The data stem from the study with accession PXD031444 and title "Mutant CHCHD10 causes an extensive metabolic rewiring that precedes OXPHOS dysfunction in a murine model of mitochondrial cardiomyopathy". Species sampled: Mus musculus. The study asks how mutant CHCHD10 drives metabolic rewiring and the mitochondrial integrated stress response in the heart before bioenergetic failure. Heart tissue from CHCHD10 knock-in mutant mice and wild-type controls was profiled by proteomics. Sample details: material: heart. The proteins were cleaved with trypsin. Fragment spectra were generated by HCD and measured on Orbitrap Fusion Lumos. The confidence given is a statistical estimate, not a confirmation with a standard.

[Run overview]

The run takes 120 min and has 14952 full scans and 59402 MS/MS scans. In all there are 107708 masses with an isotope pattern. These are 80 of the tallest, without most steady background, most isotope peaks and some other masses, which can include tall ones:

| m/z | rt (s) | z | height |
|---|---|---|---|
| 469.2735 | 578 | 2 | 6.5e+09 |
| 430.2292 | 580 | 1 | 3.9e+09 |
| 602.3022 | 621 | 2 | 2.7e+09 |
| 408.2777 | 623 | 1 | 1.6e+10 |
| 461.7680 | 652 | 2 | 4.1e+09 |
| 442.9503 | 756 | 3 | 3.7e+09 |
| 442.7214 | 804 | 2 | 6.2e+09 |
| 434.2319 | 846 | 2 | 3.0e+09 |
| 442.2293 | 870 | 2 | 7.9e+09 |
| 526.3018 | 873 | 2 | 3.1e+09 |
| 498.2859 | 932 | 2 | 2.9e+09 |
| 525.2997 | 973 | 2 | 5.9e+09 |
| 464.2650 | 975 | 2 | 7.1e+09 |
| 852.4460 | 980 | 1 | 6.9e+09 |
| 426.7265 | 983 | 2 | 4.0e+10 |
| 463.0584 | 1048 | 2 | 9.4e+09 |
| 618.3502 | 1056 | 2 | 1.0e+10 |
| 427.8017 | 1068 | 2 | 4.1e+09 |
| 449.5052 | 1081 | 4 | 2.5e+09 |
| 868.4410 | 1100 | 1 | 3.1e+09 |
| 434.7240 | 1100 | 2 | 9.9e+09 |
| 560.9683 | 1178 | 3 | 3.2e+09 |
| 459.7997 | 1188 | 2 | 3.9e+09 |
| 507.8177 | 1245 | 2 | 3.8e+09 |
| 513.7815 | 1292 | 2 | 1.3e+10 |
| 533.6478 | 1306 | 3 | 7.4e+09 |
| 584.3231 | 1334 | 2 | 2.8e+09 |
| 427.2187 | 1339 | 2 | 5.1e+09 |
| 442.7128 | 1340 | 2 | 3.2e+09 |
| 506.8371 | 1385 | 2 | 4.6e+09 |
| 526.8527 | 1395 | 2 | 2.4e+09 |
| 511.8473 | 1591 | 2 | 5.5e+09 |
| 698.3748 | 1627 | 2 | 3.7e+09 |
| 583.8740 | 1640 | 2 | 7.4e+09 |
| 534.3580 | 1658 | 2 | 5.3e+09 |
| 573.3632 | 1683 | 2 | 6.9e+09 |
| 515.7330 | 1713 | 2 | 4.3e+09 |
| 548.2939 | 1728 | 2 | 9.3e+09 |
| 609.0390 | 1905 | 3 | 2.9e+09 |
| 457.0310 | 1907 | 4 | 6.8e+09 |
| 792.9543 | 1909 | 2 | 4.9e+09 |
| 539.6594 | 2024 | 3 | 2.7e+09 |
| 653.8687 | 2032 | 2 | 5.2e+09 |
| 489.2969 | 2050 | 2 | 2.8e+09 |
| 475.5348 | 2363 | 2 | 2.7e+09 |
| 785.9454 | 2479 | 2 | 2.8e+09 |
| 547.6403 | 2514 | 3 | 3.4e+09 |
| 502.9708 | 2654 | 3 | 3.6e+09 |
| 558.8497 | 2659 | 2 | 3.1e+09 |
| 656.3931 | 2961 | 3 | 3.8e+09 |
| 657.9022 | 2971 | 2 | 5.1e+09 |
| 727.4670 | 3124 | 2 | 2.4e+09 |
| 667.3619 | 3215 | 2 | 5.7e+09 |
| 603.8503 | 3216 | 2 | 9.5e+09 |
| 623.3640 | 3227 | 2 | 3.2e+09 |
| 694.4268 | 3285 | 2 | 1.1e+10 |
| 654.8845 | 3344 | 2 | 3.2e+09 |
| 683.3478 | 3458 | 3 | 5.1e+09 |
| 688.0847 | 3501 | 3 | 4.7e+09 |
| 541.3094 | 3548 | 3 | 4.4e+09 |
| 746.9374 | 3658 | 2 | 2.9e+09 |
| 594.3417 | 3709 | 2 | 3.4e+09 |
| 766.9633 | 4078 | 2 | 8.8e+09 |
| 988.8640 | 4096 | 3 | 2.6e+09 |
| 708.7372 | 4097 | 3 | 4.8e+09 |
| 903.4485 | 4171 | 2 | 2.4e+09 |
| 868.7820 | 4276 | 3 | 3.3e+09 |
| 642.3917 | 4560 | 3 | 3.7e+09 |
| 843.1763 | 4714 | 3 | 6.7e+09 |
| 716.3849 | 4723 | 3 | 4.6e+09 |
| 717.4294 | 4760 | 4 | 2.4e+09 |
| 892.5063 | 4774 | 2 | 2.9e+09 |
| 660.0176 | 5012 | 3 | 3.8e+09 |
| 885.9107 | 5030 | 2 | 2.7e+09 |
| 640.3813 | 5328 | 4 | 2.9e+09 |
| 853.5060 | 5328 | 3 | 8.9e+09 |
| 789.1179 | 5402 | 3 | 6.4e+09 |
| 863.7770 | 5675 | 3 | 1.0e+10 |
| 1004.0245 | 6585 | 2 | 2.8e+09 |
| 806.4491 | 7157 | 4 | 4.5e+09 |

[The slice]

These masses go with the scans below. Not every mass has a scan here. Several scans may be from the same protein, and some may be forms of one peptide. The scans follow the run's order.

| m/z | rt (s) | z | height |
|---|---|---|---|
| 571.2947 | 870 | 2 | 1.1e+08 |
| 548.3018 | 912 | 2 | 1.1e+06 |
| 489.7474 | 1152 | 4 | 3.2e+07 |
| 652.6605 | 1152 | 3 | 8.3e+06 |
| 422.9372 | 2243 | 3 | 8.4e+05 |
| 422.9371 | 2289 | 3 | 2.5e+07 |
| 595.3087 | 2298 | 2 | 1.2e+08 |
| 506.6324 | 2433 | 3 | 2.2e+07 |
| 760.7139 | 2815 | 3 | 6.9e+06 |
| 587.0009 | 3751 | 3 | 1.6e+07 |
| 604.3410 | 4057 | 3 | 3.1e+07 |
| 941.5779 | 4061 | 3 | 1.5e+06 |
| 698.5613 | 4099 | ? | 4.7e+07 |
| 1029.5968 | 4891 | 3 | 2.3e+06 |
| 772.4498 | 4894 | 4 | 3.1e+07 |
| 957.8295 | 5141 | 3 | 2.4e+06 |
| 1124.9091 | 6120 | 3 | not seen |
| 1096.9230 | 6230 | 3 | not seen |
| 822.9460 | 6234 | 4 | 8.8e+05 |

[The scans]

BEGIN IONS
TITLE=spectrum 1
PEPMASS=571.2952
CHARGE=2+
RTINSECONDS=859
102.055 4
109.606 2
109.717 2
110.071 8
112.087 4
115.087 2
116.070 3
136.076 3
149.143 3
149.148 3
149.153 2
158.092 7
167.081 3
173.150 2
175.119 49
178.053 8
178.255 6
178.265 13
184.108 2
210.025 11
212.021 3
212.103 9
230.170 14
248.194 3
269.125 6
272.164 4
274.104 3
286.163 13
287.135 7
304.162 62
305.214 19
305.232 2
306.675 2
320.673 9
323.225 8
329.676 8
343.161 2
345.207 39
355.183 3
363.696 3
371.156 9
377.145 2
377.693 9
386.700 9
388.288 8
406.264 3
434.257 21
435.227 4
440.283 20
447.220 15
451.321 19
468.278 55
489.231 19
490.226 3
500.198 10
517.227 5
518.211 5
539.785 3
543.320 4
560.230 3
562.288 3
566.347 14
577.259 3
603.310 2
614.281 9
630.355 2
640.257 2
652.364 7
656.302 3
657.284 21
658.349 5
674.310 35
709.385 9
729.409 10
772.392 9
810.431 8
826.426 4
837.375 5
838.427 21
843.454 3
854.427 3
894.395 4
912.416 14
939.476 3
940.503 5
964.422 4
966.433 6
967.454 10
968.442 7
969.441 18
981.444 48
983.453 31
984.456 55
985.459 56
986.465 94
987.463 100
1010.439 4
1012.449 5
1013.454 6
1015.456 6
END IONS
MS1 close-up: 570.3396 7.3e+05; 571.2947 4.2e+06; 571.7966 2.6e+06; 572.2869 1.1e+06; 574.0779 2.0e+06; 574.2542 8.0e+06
Marked peaks: 175.119 y(1); 304.162 y(2); 490.226 y(4); 577.259 y(5); 674.310 y(6); 468.278 b(1); 652.364 b(3); 709.385 b(4); 838.427 b(5); 158.092 y(1)-NH3; 287.135 y(2)-NH3; 560.230 y(5)-NH3; 656.302 y(6)-H2O; 657.284 y(6)-NH3; 440.283 a(1); 810.431 a(5); 562.288 precursor-H2O²⁺; 274.104 int(SGE); 371.156 int(PSGE); 500.198 int(PSGEE); 102.055 Imm-E; 112.087 Imm-R-NH3; 136.076 Imm-Y; 305.214 tag ion
Leading candidate: [+304.2071]-YPSGEER
Certainty: almost certain
Protein: NADH dehydrogenase [ubiquinone] iron-sulfur protein 8, mitochondrial (Ndufs8, Q8K3J1)

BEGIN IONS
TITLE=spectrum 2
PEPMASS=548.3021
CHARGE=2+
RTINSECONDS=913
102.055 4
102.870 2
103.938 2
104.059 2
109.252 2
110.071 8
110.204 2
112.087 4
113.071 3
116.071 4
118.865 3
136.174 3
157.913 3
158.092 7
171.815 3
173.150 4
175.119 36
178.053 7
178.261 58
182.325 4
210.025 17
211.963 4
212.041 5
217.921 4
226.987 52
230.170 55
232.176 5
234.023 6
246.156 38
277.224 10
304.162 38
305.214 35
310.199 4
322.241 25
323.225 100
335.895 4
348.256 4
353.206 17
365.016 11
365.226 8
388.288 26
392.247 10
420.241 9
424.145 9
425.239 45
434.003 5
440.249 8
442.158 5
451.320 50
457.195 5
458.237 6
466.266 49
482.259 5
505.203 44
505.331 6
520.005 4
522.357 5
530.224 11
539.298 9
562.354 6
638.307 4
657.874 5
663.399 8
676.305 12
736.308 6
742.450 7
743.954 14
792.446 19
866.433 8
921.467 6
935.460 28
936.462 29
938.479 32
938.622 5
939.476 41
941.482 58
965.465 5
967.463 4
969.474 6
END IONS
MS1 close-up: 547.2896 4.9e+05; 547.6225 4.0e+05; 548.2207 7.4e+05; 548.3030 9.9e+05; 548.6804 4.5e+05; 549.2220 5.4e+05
Marked peaks: 175.119 y(1); 304.162 y(2); 392.247 b(1); 505.331 b(2); 562.354 b(3); 663.399 b(4); 792.446 b(5); 158.092 y(1)-NH3; 539.298 precursor-H2O²⁺; 102.055 Imm-E; 112.087 Imm-R-NH3; 305.214 tag ion
Leading candidate: [+304.2071]-SIGTEER
Certainty: about even
Not ruled out: [+304.2071]-SLGTEER - about even
Protein: SKI family transcriptional corepressor 1 (Skor1, Q8BX46) (or a close relative)

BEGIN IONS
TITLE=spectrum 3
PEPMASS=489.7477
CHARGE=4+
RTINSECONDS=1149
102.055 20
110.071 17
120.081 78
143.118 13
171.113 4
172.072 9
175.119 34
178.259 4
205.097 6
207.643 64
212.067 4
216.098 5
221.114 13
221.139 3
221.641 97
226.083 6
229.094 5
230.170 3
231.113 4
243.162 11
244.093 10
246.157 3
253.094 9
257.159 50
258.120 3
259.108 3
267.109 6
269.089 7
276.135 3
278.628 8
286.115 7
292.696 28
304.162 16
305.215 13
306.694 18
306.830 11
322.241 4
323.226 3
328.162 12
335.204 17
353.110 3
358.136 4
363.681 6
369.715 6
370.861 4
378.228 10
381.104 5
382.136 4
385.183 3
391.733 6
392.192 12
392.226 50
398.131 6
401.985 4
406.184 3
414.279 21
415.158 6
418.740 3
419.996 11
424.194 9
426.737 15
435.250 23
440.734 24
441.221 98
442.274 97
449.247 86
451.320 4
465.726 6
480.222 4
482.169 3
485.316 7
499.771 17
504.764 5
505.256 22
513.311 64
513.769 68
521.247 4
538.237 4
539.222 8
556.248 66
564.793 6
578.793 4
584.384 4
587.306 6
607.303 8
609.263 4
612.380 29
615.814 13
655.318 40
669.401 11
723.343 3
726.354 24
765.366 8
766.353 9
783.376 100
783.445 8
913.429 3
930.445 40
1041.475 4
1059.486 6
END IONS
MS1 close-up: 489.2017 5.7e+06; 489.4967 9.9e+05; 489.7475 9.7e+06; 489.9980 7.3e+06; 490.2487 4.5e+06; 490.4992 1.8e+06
Marked peaks: 175.119 y(1); 304.162 y(2); 441.221 y(3); 221.114 y(3)²⁺; 556.248 y(4); 278.628 y(4)²⁺; 655.318 y(5); 328.162 y(5)²⁺; 726.354 y(6); 363.681 y(6)²⁺; 783.376 y(7); 392.192 y(7)²⁺; 930.445 y(8); 465.726 y(8)²⁺; 1059.486 y(9); 442.274 b(1); 221.641 b(1)²⁺; 513.311 b(2); 257.159 b(2)²⁺; 612.380 b(3); 306.694 b(3)²⁺; 669.401 b(4); 335.204 b(4)²⁺; 783.445 b(5); 392.226 b(5)²⁺; 449.247 b(6)²⁺; 513.769 b(7)²⁺; 587.306 b(8)²⁺; 615.814 b(9)²⁺; 424.194 y(3)-NH3; 538.237 y(4)-H2O; 539.222 y(4)-NH3; 765.366 y(7)-H2O; 766.353 y(7)-NH3; 1041.475 y(9)-H2O; 521.247 y(9)-H2O²⁺; 440.734 b(6)-NH3²⁺; 504.764 b(7)-H2O²⁺; 505.256 b(7)-NH3²⁺; 578.793 b(8)-NH3²⁺; 607.303 b(9)-NH3²⁺; 414.279 a(1); 485.316 a(2); 584.384 a(3); 143.118 int(AV-CO); 171.113 int(AV); 172.072 int(GN); 205.097 int(FG); 216.098 int(NE-CO); 226.083 int(NE-H2O); 229.094 int(NN); 244.093 int(NE); 253.094 int(DH); 267.109 int(HE); 276.135 int(FGA); 286.115 int(GNN); 358.136 int(NNE); 382.136 int(DHE); 385.183 int(VGNN); 415.158 int(GNNE); 102.055 Imm-E; 110.071 Imm-H; 120.081 Imm-F; 305.215 tag ion
Leading candidate: [+304.2071]-HAVGNNEFGAVDHER
Certainty: almost certain
Protein: [Pyruvate dehydrogenase [acetyl-transferring]]-phosphatase 1, mitochondrial (Pdp1, Q3UV70)

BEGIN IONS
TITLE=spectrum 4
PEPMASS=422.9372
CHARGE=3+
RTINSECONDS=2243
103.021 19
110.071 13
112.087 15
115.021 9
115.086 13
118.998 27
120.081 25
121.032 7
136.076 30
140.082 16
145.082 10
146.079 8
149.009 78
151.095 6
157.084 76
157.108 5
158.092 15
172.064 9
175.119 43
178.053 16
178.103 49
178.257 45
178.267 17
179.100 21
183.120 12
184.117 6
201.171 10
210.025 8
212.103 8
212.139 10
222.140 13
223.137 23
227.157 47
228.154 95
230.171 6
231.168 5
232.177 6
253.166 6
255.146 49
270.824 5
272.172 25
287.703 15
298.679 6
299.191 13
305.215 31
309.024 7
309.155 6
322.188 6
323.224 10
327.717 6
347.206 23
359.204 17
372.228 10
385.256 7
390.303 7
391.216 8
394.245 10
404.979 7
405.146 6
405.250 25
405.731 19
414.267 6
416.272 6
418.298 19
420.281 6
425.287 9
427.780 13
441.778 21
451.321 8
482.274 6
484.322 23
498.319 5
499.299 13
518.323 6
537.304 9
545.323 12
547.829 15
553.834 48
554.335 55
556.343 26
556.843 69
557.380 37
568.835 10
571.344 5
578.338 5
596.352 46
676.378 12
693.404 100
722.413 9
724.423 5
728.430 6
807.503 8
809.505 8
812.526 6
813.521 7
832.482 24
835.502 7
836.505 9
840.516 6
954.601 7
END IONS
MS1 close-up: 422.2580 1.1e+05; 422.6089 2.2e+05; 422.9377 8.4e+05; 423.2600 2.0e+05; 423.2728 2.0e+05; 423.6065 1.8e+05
Marked peaks: 175.119 y(1); 272.172 y(2); 385.256 y(3); 499.299 y(4); 596.352 y(5); 298.679 y(5)²⁺; 693.404 y(6); 347.206 y(6)²⁺; 418.298 b(1); 287.703 b(2)²⁺; 441.778 b(5)²⁺; 498.319 b(6)²⁺; 157.108 y(1)-H2O; 158.092 y(1)-NH3; 255.146 y(2)-NH3; 482.274 y(4)-NH3; 676.378 y(6)-NH3; 832.482 y(7)-NH3; 327.717 b(3)-NH3²⁺; 390.303 a(1); 309.155 int(PPN); 112.087 Imm-R-NH3; 305.215 tag ion
Leading candidate: [+304.2071]-LRPPNIPR
Certainty: almost certain
Protein: Actin-binding LIM protein 1 (Ablim1, Q8K4G5)

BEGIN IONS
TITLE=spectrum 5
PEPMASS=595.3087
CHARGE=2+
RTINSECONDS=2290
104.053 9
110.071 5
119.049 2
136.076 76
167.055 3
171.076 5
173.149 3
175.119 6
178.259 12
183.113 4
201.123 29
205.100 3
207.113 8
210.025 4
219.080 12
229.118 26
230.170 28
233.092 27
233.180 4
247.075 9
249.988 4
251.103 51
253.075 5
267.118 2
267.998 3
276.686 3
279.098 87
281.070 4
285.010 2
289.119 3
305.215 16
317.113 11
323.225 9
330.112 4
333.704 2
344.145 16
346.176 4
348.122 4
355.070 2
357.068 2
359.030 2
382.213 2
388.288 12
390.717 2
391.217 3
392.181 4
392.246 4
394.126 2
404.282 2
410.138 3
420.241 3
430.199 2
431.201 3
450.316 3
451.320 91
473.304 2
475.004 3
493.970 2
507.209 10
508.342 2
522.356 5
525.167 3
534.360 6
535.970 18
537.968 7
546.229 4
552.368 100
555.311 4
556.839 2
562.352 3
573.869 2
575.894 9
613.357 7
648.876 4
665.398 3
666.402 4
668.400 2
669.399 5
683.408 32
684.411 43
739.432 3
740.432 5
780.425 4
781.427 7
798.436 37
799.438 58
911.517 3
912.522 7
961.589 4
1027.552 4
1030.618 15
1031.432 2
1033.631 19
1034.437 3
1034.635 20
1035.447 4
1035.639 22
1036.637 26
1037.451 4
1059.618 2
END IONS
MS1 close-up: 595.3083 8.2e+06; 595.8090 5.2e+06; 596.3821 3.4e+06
Marked peaks: 451.320 y(1); 552.368 y(2); 683.408 y(3); 798.436 y(4); 911.517 y(5); 279.098 b(2); 392.181 b(3); 507.209 b(4); 534.360 y(2)-H2O; 665.398 y(3)-H2O; 780.425 y(4)-H2O; 390.717 y(4)-H2O²⁺; 251.103 a(2); 201.123 int(DI-CO); 219.080 int(DM-CO); 229.118 int(DI); 247.075 int(DM); 330.112 int(DMT-H2O); 344.145 int(DID); 348.122 int(DMT); 104.053 Imm-M; 136.076 Imm-Y; 305.215 tag ion
Leading candidate: YDIDMTK[+304.2071]
Certainty: highly likely
Protein: NADH dehydrogenase [ubiquinone] iron-sulfur protein 8, mitochondrial (Ndufs8, Q8K3J1)

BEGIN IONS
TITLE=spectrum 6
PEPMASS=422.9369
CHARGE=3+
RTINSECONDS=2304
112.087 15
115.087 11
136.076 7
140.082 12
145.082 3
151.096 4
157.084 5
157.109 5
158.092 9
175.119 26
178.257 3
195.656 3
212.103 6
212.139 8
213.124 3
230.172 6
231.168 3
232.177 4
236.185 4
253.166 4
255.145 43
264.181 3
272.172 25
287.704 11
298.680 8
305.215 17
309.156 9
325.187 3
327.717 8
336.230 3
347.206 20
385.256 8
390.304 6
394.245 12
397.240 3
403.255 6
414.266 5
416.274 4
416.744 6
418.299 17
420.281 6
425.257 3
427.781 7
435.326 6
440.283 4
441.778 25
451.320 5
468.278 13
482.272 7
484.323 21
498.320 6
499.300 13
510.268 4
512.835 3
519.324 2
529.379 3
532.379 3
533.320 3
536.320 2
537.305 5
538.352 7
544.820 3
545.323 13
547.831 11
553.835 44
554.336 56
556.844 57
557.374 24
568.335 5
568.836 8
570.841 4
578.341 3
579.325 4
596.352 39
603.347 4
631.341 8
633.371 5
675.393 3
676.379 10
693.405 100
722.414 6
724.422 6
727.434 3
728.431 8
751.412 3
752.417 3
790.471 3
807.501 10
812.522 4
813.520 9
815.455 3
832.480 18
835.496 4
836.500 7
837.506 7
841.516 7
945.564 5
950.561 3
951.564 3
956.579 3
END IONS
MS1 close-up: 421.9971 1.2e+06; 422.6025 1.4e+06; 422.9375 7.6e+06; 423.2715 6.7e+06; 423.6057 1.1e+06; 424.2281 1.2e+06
Same precursor as scan 4. Recurring here: that scan's y(1), y(2), y(3), y(4), y(5), y(5)²⁺, y(6) and y(6)²⁺.
Marked peaks: 175.119 y(1); 272.172 y(2); 385.256 y(3); 499.300 y(4); 596.352 y(5); 298.680 y(5)²⁺; 693.405 y(6); 347.206 y(6)²⁺; 425.257 y(7)²⁺; 418.299 b(1); 287.704 b(2)²⁺; 336.230 b(3)²⁺; 441.778 b(5)²⁺; 498.320 b(6)²⁺; 157.109 y(1)-H2O; 158.092 y(1)-NH3; 255.145 y(2)-NH3; 482.272 y(4)-NH3; 579.325 y(5)-NH3; 676.379 y(6)-NH3; 832.480 y(7)-NH3; 416.744 y(7)-NH3²⁺; 557.374 b(2)-NH3; 327.717 b(3)-NH3²⁺; 390.304 a(1); 212.103 int(PN); 309.156 int(PPN); 325.187 int(PNI); 112.087 Imm-R-NH3; 305.215 tag ion
Leading candidate: [+304.2071]-LRPPNIPR
Certainty: almost certain
Protein: Actin-binding LIM protein 1 (Ablim1, Q8K4G5)

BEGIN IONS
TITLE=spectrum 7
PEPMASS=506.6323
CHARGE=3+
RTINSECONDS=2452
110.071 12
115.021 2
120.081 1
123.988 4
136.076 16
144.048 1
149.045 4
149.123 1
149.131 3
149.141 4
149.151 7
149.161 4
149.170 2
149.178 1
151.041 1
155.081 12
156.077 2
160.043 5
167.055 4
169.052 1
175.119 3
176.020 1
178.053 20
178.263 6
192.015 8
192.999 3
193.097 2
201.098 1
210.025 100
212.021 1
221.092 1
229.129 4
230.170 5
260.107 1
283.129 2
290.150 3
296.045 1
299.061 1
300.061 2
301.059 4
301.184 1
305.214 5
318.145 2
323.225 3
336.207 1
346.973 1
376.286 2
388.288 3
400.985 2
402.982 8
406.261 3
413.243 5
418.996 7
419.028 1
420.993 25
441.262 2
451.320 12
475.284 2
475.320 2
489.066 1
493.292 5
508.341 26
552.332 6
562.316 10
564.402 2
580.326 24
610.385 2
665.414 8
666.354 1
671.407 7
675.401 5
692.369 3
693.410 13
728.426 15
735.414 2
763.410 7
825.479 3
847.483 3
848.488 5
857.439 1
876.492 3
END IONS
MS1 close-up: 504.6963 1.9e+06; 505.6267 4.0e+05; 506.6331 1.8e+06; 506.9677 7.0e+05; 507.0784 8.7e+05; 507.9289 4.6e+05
Marked peaks: 451.320 y(1); 508.341 y(2); 671.407 y(3); 336.207 y(3)²⁺; 728.426 y(4); 825.479 y(5); 413.243 y(5)²⁺; 406.261 b(1); 493.292 b(2); 580.326 b(3); 693.410 b(4); 847.483 b(6); 475.284 b(2)-H2O; 562.316 b(3)-H2O; 675.401 b(4)-H2O; 552.332 a(3); 665.414 a(4); 318.145 int(PGY); 136.076 Imm-Y; 305.214 tag ion
Leading candidate: [+304.2071]-TSSLPGYGK[+304.2071]
Certainty: almost certain
Protein: Actin-binding LIM protein 1 (Ablim1, Q8K4G5)

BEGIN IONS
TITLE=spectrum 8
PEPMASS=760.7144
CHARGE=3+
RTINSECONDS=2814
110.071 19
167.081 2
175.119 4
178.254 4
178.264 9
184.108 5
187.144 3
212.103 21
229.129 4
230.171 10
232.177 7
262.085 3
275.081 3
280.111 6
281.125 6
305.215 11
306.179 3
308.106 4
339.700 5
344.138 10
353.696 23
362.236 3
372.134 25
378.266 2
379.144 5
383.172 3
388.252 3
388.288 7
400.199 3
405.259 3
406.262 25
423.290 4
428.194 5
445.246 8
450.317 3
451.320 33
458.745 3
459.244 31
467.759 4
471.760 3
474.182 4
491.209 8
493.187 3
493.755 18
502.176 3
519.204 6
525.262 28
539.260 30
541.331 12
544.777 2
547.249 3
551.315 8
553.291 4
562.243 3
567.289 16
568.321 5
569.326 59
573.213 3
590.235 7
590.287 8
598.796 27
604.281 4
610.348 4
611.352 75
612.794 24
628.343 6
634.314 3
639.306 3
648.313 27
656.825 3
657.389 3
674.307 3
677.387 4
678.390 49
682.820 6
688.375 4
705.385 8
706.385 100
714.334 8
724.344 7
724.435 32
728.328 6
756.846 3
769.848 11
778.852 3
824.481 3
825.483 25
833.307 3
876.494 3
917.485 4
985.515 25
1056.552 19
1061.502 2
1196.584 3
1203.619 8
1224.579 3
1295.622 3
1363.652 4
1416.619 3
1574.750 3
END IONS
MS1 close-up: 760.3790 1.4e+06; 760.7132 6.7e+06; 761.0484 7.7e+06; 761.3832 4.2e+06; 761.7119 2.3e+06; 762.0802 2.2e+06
Marked peaks: 451.320 y(1); 611.352 y(2); 306.179 y(2)²⁺; 724.435 y(3); 825.483 y(4); 985.515 y(5); 1056.552 y(6); 1203.619 y(7); 1363.652 y(8); 1574.750 y(10); 406.262 b(1); 569.326 b(2); 706.385 b(3); 353.696 b(3)²⁺; 917.485 b(5); 459.244 b(5)²⁺; 539.260 b(6)²⁺; 1224.579 b(7); 612.794 b(7)²⁺; 1295.622 b(8); 648.313 b(8)²⁺; 728.328 b(9)²⁺; 778.852 b(10)²⁺; 551.315 b(2)-H2O; 688.375 b(3)-H2O; 604.281 b(7)-NH3²⁺; 639.306 b(8)-H2O²⁺; 769.848 b(10)-H2O²⁺; 378.266 a(1); 541.331 a(2); 678.390 a(3); 1196.584 a(7); 184.108 int(PN-CO); 212.103 int(PN); 262.085 int(C[+57.0215]T); 275.081 int(NC[+57.0215]); 280.111 int(C[+57.0215]F-CO); 308.106 int(C[+57.0215]F); 372.134 int(PNC[+57.0215]); 379.144 int(C[+57.0215]FA); 493.187 int(NC[+57.0215]FA); 519.204 int(PNC[+57.0215]F); 590.235 int(PNC[+57.0215]FA); 110.071 Imm-H; 305.215 tag ion
Leading candidate: [+304.2071]-TYHPNC[+57.0215]FAC[+57.0215]TIC[+57.0215]K[+304.2071]
Certainty: almost certain
Protein: Actin-binding LIM protein 1 (Ablim1, Q8K4G5)

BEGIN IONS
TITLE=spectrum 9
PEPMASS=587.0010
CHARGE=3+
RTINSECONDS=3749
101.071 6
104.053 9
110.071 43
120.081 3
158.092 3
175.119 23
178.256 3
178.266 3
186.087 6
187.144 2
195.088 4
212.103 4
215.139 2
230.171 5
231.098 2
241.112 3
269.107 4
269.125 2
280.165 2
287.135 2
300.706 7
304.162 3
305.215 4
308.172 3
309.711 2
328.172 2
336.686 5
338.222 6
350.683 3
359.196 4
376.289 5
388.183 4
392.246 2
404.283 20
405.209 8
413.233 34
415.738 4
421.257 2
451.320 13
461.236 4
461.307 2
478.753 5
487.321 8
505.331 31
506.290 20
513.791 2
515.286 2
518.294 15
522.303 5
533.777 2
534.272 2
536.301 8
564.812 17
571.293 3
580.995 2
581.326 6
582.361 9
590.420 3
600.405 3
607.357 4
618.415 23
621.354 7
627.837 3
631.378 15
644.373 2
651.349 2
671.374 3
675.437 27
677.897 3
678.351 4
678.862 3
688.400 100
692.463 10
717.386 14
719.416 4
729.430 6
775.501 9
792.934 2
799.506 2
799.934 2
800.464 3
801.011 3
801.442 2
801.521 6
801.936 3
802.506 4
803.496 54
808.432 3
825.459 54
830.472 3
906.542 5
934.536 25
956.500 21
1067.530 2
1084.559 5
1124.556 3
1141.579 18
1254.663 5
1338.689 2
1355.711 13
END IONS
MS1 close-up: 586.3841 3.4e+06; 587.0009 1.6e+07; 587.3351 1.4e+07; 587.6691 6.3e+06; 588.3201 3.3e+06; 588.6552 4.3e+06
Marked peaks: 175.119 y(1); 304.162 y(2); 405.209 y(3); 518.294 y(4); 631.378 y(5); 688.400 y(6); 825.459 y(7); 413.233 y(7)²⁺; 956.500 y(8); 478.753 y(8)²⁺; 1084.559 y(9); 1141.579 y(10); 571.293 y(10)²⁺; 1254.663 y(11); 627.837 y(11)²⁺; 1355.711 y(12); 404.283 b(1); 505.331 b(2); 618.415 b(3); 675.437 b(4); 803.496 b(5); 934.536 b(6); 536.301 b(7)²⁺; 564.812 b(8)²⁺; 621.354 b(9)²⁺; 677.897 b(10)²⁺; 792.934 b(12)²⁺; 158.092 y(1)-NH3; 287.135 y(2)-NH3; 388.183 y(3)-NH3; 671.374 y(6)-NH3; 808.432 y(7)-NH3; 1067.530 y(9)-NH3; 533.777 y(9)-H2O²⁺; 534.272 y(9)-NH3²⁺; 1124.556 y(10)-NH3; 1338.689 y(12)-NH3; 487.321 b(2)-H2O; 600.405 b(3)-H2O; 719.416 b(11)-H2O²⁺; 376.289 a(1); 590.420 a(3); 775.501 a(5); 906.542 a(6); 580.995 precursor-H2O³⁺; 581.326 precursor-NH3³⁺; 186.087 int(GQ); 187.144 int(TL-CO); 195.088 int(HG); 215.139 int(TL); 231.098 int(TE); 241.112 int(MH-CO); 269.107 int(MH); 308.172 int(HGL); 421.257 int(HGLL); 101.071 Imm-Q; 104.053 Imm-M; 110.071 Imm-H; 305.215 tag ion
Leading candidate: [+304.2071]-VTLGQMHGLLTER
Certainty: almost certain
Protein: [Pyruvate dehydrogenase [acetyl-transferring]]-phosphatase 1, mitochondrial (Pdp1, Q3UV70)

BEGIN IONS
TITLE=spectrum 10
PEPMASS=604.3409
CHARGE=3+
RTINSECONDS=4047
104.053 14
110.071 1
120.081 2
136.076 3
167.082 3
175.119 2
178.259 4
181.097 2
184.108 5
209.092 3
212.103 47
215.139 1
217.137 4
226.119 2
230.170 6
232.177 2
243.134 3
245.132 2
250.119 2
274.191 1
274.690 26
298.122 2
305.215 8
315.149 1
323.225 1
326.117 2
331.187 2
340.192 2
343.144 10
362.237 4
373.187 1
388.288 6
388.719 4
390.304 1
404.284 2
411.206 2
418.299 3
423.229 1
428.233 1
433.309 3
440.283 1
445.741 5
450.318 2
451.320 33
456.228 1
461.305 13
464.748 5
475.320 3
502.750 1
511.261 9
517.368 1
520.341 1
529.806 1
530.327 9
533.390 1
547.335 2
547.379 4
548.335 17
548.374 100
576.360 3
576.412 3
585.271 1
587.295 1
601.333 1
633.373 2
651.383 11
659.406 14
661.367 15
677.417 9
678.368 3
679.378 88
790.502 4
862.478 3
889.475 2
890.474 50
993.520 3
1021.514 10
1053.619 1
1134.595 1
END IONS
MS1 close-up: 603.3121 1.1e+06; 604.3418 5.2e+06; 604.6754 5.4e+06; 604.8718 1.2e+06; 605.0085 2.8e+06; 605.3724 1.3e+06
Marked peaks: 451.320 y(1); 548.374 y(2); 274.690 y(2)²⁺; 677.417 y(3); 790.502 y(4); 362.237 b(1); 461.305 b(2); 548.335 b(3); 679.378 b(4); 890.474 b(6); 1021.514 b(7); 1134.595 b(8); 659.406 y(3)-H2O; 530.327 b(3)-H2O; 661.367 b(4)-H2O; 433.309 a(2); 520.341 a(3); 651.383 a(4); 862.478 a(6); 993.520 a(7); 184.108 int(PN-CO); 212.103 int(PN); 215.139 int(LE-CO); 217.137 int(ML-CO); 243.134 int(LE); 245.132 int(ML); 343.144 int(MPN); 456.228 int(PNML); 585.271 int(PNMLE); 104.053 Imm-M; 305.215 tag ion
Leading candidate: [+304.2071]-GVSMPNMLEPK[+304.2071]
Certainty: almost certain
Protein: Actin-binding LIM protein 1 (Ablim1, Q8K4G5)

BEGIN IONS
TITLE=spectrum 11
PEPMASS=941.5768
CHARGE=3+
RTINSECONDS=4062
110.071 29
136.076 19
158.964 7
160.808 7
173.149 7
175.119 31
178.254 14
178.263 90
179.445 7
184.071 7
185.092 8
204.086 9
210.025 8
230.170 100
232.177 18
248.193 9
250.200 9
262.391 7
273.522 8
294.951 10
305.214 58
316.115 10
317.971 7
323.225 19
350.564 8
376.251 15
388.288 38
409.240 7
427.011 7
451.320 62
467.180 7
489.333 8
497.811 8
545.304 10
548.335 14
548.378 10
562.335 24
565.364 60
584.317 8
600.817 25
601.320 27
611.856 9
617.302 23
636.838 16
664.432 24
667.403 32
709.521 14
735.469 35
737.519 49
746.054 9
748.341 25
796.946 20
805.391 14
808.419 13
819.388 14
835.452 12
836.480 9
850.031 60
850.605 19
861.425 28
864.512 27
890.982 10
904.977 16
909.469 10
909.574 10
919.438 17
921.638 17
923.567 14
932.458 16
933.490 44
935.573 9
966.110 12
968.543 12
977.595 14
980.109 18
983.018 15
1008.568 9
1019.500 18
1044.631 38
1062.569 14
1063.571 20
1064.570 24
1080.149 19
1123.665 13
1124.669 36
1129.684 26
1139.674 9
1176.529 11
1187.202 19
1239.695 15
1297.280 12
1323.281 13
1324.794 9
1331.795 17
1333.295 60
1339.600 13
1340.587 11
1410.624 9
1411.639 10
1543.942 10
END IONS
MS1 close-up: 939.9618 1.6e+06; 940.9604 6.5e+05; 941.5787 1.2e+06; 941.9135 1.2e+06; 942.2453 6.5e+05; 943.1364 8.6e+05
Marked peaks: 451.320 y(1); 565.364 y(2); 664.432 y(3); 735.469 y(4); 864.512 y(5); 977.595 y(6); 1124.669 y(7); 1239.695 y(8); 737.519 b(1); 850.605 b(2); 921.638 b(3); 850.031 b(7)²⁺; 923.567 b(8)²⁺; 980.109 b(9)²⁺; 1044.631 b(10)²⁺; 1080.149 b(11)²⁺; 1129.684 b(12)²⁺; 548.335 y(2)-NH3; 709.521 a(1); 935.573 precursor-H2O³⁺; 305.214 tag ion
Leading candidate: [+304.2071]-K[+304.2071]IATEK[+304.2071]DFLEAVNK[+304.2071]
Certainty: almost certain
Protein: 26S proteasome regulatory subunit 7 (Psmc2, P46471)

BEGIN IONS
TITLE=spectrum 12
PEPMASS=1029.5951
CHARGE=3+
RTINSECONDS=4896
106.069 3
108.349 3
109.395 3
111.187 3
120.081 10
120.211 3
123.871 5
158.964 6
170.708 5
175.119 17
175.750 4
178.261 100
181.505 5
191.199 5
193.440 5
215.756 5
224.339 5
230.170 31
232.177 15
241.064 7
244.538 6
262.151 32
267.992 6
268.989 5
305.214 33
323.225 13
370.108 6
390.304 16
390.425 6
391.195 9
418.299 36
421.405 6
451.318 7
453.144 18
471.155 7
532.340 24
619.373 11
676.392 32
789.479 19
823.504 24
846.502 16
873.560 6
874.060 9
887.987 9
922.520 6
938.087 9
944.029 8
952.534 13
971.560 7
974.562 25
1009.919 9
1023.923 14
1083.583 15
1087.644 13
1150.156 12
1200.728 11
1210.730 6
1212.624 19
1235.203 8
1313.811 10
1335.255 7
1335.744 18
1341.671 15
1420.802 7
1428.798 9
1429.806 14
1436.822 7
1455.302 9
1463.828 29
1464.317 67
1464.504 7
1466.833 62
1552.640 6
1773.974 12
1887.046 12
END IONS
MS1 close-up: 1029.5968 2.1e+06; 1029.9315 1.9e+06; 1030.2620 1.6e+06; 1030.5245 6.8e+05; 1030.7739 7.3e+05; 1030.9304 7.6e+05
Marked peaks: 175.119 y(1); 262.151 y(2); 391.195 y(3); 823.504 y(4); 952.534 y(5); 1083.583 y(6); 1212.624 y(7); 1341.671 y(8); 1773.974 y(9); 1887.046 y(10); 944.029 y(10)²⁺; 1335.255 y(18)²⁺; 418.299 b(1); 532.340 b(2); 619.373 b(3); 676.392 b(4); 789.479 b(5); 846.502 b(6); 974.562 b(7); 1087.644 b(8); 1200.728 b(9); 1313.811 b(10); 873.560 b(11)²⁺; 938.087 b(12)²⁺; 390.304 a(1); 1023.923 precursor-NH3³⁺; 305.214 tag ion; 874.060 b(11)²⁺ 13C
Leading candidate: [+304.2071]-LNSGLGQLILK[+304.2071]EEMEK[+304.2071]ESR
Certainty: almost certain
Protein: Actin-binding LIM protein 1 (Ablim1, Q8K4G5)

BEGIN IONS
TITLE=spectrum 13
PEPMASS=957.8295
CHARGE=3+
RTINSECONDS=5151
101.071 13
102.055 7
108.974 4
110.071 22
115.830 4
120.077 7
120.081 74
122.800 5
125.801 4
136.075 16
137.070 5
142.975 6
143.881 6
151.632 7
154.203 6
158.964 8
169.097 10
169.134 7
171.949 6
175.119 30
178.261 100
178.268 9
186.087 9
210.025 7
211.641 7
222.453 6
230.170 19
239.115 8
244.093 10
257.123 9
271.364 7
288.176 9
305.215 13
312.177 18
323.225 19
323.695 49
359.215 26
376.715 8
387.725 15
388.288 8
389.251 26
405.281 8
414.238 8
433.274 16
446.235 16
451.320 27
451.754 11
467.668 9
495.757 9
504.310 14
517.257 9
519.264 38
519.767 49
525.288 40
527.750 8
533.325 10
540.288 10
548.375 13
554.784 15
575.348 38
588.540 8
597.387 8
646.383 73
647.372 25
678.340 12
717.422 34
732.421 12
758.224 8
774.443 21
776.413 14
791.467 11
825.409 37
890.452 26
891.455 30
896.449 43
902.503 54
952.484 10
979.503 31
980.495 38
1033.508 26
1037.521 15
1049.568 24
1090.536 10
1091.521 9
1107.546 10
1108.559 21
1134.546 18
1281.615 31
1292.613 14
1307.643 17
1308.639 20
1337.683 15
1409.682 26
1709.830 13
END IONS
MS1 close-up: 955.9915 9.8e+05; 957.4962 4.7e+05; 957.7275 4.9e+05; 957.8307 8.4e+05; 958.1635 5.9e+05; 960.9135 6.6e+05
Marked peaks: 175.119 y(1); 389.251 y(3); 678.340 y(6); 825.409 y(7); 896.449 y(8); 1033.508 y(9); 517.257 y(9)²⁺; 1134.546 y(10); 1281.615 y(11); 1409.682 y(12); 1709.830 y(15); 433.274 b(1); 504.310 b(2); 575.348 b(3); 646.383 b(4); 717.422 b(5); 774.443 b(6); 902.503 b(7); 1049.568 b(8); 405.281 a(1); 257.123 int(AGQ); 414.238 int(LSNV); 101.071 Imm-Q; 110.071 Imm-H; 120.081 Imm-F; 305.215 tag ion
Leading candidate: [+304.2071]-QAAAAGQFLSNVQFTHAFSSDLTR
Certainty: almost certain
Protein: Fructose-2,6-bisphosphatase TIGAR (Tigar, Q8BZA9)

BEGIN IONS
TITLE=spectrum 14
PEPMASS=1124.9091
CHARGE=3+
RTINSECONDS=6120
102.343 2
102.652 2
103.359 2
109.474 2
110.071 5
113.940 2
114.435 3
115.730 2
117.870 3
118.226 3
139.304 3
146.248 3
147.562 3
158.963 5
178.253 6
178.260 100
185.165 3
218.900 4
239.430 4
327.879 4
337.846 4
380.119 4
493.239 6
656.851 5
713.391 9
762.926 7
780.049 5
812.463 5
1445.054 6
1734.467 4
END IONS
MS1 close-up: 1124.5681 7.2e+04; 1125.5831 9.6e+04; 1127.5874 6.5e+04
Marked peaks: 493.239 b(5)²⁺; 656.851 b(8)²⁺; 713.391 b(9)²⁺; 762.926 b(10)²⁺; 812.463 b(11)²⁺; 110.071 Imm-H
Leading candidate: [+304.2071]-MYRDDITIIVVQFNSHVVGAYQNQEQ selected as M+1
Certainty: about even
Protein: [Pyruvate dehydrogenase [acetyl-transferring]]-phosphatase 1, mitochondrial (Pdp1, Q3UV70), if the peptide is right

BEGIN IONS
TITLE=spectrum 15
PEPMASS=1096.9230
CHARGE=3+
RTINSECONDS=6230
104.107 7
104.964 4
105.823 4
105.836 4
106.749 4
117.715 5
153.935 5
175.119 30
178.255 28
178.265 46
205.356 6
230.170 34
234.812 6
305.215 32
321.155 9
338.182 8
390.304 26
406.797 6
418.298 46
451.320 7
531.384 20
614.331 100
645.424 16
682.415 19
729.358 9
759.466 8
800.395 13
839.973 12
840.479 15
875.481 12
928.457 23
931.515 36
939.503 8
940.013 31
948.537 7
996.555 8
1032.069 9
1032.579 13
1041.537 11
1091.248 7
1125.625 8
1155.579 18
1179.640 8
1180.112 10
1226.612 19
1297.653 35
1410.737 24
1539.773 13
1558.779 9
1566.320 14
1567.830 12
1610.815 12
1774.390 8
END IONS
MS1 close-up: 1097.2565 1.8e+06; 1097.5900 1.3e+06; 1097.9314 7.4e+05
Marked peaks: 175.119 y(1); 338.182 y(2); 614.331 y(4); 729.358 y(5); 800.395 y(6); 928.457 y(7); 1041.537 y(8); 1155.579 y(9); 1226.612 y(10); 1297.653 y(11); 1410.737 y(12); 1539.773 y(13); 1610.815 y(14); 418.298 b(1); 531.384 b(2); 645.424 b(3); 759.466 b(4); 931.515 b(6); 682.415 b(7)²⁺; 839.973 b(9)²⁺; 940.013 b(11)²⁺; 996.555 b(12)²⁺; 1032.069 b(13)²⁺; 321.155 y(2)-NH3; 390.304 a(1); 1091.248 precursor-NH3³⁺; 305.215 tag ion; 840.479 b(9)²⁺ 13C; 1032.579 b(13)²⁺ 13C
Leading candidate: [+304.2071]-LLNNGDK[+304.2071]WEAEIAANIQADYLYR
Certainty: almost certain
Protein: NADH dehydrogenase [ubiquinone] iron-sulfur protein 8, mitochondrial (Ndufs8, Q8K3J1)

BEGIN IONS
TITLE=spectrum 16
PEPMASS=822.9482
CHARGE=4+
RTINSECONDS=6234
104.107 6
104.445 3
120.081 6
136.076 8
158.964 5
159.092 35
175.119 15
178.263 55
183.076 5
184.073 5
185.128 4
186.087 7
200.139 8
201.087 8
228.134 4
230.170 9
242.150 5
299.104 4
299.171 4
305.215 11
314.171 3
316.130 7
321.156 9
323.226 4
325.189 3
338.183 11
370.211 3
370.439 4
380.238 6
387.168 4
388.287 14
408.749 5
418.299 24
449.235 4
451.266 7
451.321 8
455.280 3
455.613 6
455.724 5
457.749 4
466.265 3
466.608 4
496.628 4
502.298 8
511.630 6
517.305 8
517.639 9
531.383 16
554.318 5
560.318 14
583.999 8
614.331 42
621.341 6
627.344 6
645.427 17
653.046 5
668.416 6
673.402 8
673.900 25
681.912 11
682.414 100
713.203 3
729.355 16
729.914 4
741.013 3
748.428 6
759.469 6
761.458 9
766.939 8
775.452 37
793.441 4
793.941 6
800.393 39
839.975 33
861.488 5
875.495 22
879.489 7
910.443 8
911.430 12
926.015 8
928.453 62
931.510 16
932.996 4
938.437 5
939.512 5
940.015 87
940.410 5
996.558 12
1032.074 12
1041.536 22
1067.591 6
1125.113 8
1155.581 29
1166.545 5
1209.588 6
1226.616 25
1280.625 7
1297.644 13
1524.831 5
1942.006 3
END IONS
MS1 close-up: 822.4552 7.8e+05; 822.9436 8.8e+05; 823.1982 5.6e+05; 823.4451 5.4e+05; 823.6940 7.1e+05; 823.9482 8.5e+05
Same neutral mass as scan 15, in a different charge state and at about the same time. Shared peaks include that scan's y(4), y(5), y(6), y(7), y(8), y(9), y(10) and y(11).
Marked peaks: 175.119 y(1); 338.183 y(2); 451.266 y(3); 614.331 y(4); 729.355 y(5); 800.393 y(6); 928.453 y(7); 1041.536 y(8); 1155.581 y(9); 1226.616 y(10); 1297.644 y(11); 418.299 b(1); 531.383 b(2); 645.427 b(3); 759.469 b(4); 931.510 b(6); 682.414 b(7)²⁺; 775.452 b(8)²⁺; 839.975 b(9)²⁺; 875.495 b(10)²⁺; 940.015 b(11)²⁺; 996.558 b(12)²⁺; 1032.074 b(13)²⁺; 1067.591 b(14)²⁺; 321.156 y(2)-NH3; 910.443 y(7)-H2O; 911.430 y(7)-NH3; 455.724 y(7)-H2O²⁺; 1209.588 y(10)-NH3; 1280.625 y(11)-NH3; 673.402 b(7)-H2O²⁺; 673.900 b(7)-NH3²⁺; 766.939 b(8)-NH3²⁺; 183.076 int(EA-H2O); 185.128 int(IA); 186.087 int(AN); 200.139 int(LN-CO); 201.087 int(EA); 228.134 int(LN); 242.150 int(IQ); 299.171 int(ANI); 314.171 int(AEI); 316.130 int(WE); 370.211 int(IAAN); 387.168 int(WEA); 748.428 int(K[+304.2071]WE); 136.076 Imm-Y; 159.092 Imm-W; 305.215 tag ion
Leading candidate: [+304.2071]-LLNNGDK[+304.2071]WEAEIAANIQADYLYR
Certainty: almost certain
Protein: NADH dehydrogenase [ubiquinone] iron-sulfur protein 8, mitochondrial (Ndufs8, Q8K3J1)

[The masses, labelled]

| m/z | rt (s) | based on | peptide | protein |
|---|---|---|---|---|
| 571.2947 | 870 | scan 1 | [+304.2071]-YPSGEER | Ndufs8 |
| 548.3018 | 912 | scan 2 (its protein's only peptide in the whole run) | [+304.2071]-SIGTEER (I or L uncertain) | Skor1 (or a close relative) (rests on one peptide) |
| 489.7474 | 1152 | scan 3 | [+304.2071]-HAVGNNEFGAVDHER | Pdp1 |
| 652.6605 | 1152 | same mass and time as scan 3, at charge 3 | [+304.2071]-HAVGNNEFGAVDHER | Pdp1 |
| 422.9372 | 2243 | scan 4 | [+304.2071]-LRPPNIPR | Ablim1 |
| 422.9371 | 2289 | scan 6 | [+304.2071]-LRPPNIPR | Ablim1 |
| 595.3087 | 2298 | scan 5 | YDIDMTK[+304.2071] | Ndufs8 |
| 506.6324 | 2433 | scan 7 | [+304.2071]-TSSLPGYGK[+304.2071] | Ablim1 |
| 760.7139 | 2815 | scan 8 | [+304.2071]-TYHPNC[+57.0215]FAC[+57.0215]TIC[+57.0215]K[+304.2071] | Ablim1 |
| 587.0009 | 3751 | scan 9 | [+304.2071]-VTLGQMHGLLTER | Pdp1 |
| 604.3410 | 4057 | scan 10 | [+304.2071]-GVSMPNMLEPK[+304.2071] | Ablim1 |
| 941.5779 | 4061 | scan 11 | [+304.2071]-K[+304.2071]IATEK[+304.2071]DFLEAVNK[+304.2071] | Psmc2 |
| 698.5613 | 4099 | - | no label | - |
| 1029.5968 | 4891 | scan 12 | [+304.2071]-LNSGLGQLILK[+304.2071]EEMEK[+304.2071]ESR | Ablim1 |
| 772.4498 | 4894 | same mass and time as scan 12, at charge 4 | [+304.2071]-LNSGLGQLILK[+304.2071]EEMEK[+304.2071]ESR | Ablim1 |
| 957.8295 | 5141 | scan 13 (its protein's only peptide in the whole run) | [+304.2071]-QAAAAGQFLSNVQFTHAFSSDLTR | Tigar (rests on one peptide) |
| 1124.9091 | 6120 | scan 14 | [+304.2071]-MYRDDITIIVVQFNSHVVGAYQNQEQ selected as M+1 (uncertain) | Pdp1, if the peptide is right |
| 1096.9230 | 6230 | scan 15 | [+304.2071]-LLNNGDK[+304.2071]WEAEIAANIQADYLYR | Ndufs8 |
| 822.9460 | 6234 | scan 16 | [+304.2071]-LLNNGDK[+304.2071]WEAEIAANIQADYLYR | Ndufs8 |

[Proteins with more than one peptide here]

- Scans 1, 5, 15 and 16: 3 peptides of NADH dehydrogenase [ubiquinone] iron-sulfur protein 8, mitochondrial (Ndufs8, Q8K3J1). These scans cover residues 106-112, 145-151 and 190-212 of its 212 residues.
- Scans 3 and 9: 2 peptides of [Pyruvate dehydrogenase [acetyl-transferring]]-phosphatase 1, mitochondrial (Pdp1, Q3UV70). These scans cover residues 453-465 and 485-499 of its 538 residues. Scan 14 may belong here too.
- Scans 4, 6, 7, 8, 10 and 12: 5 peptides of Actin-binding LIM protein 1 (Ablim1, Q8K4G5). These scans cover residues 176-188, 346-353, 694-712, 736-744 and 787-797 of its 861 residues.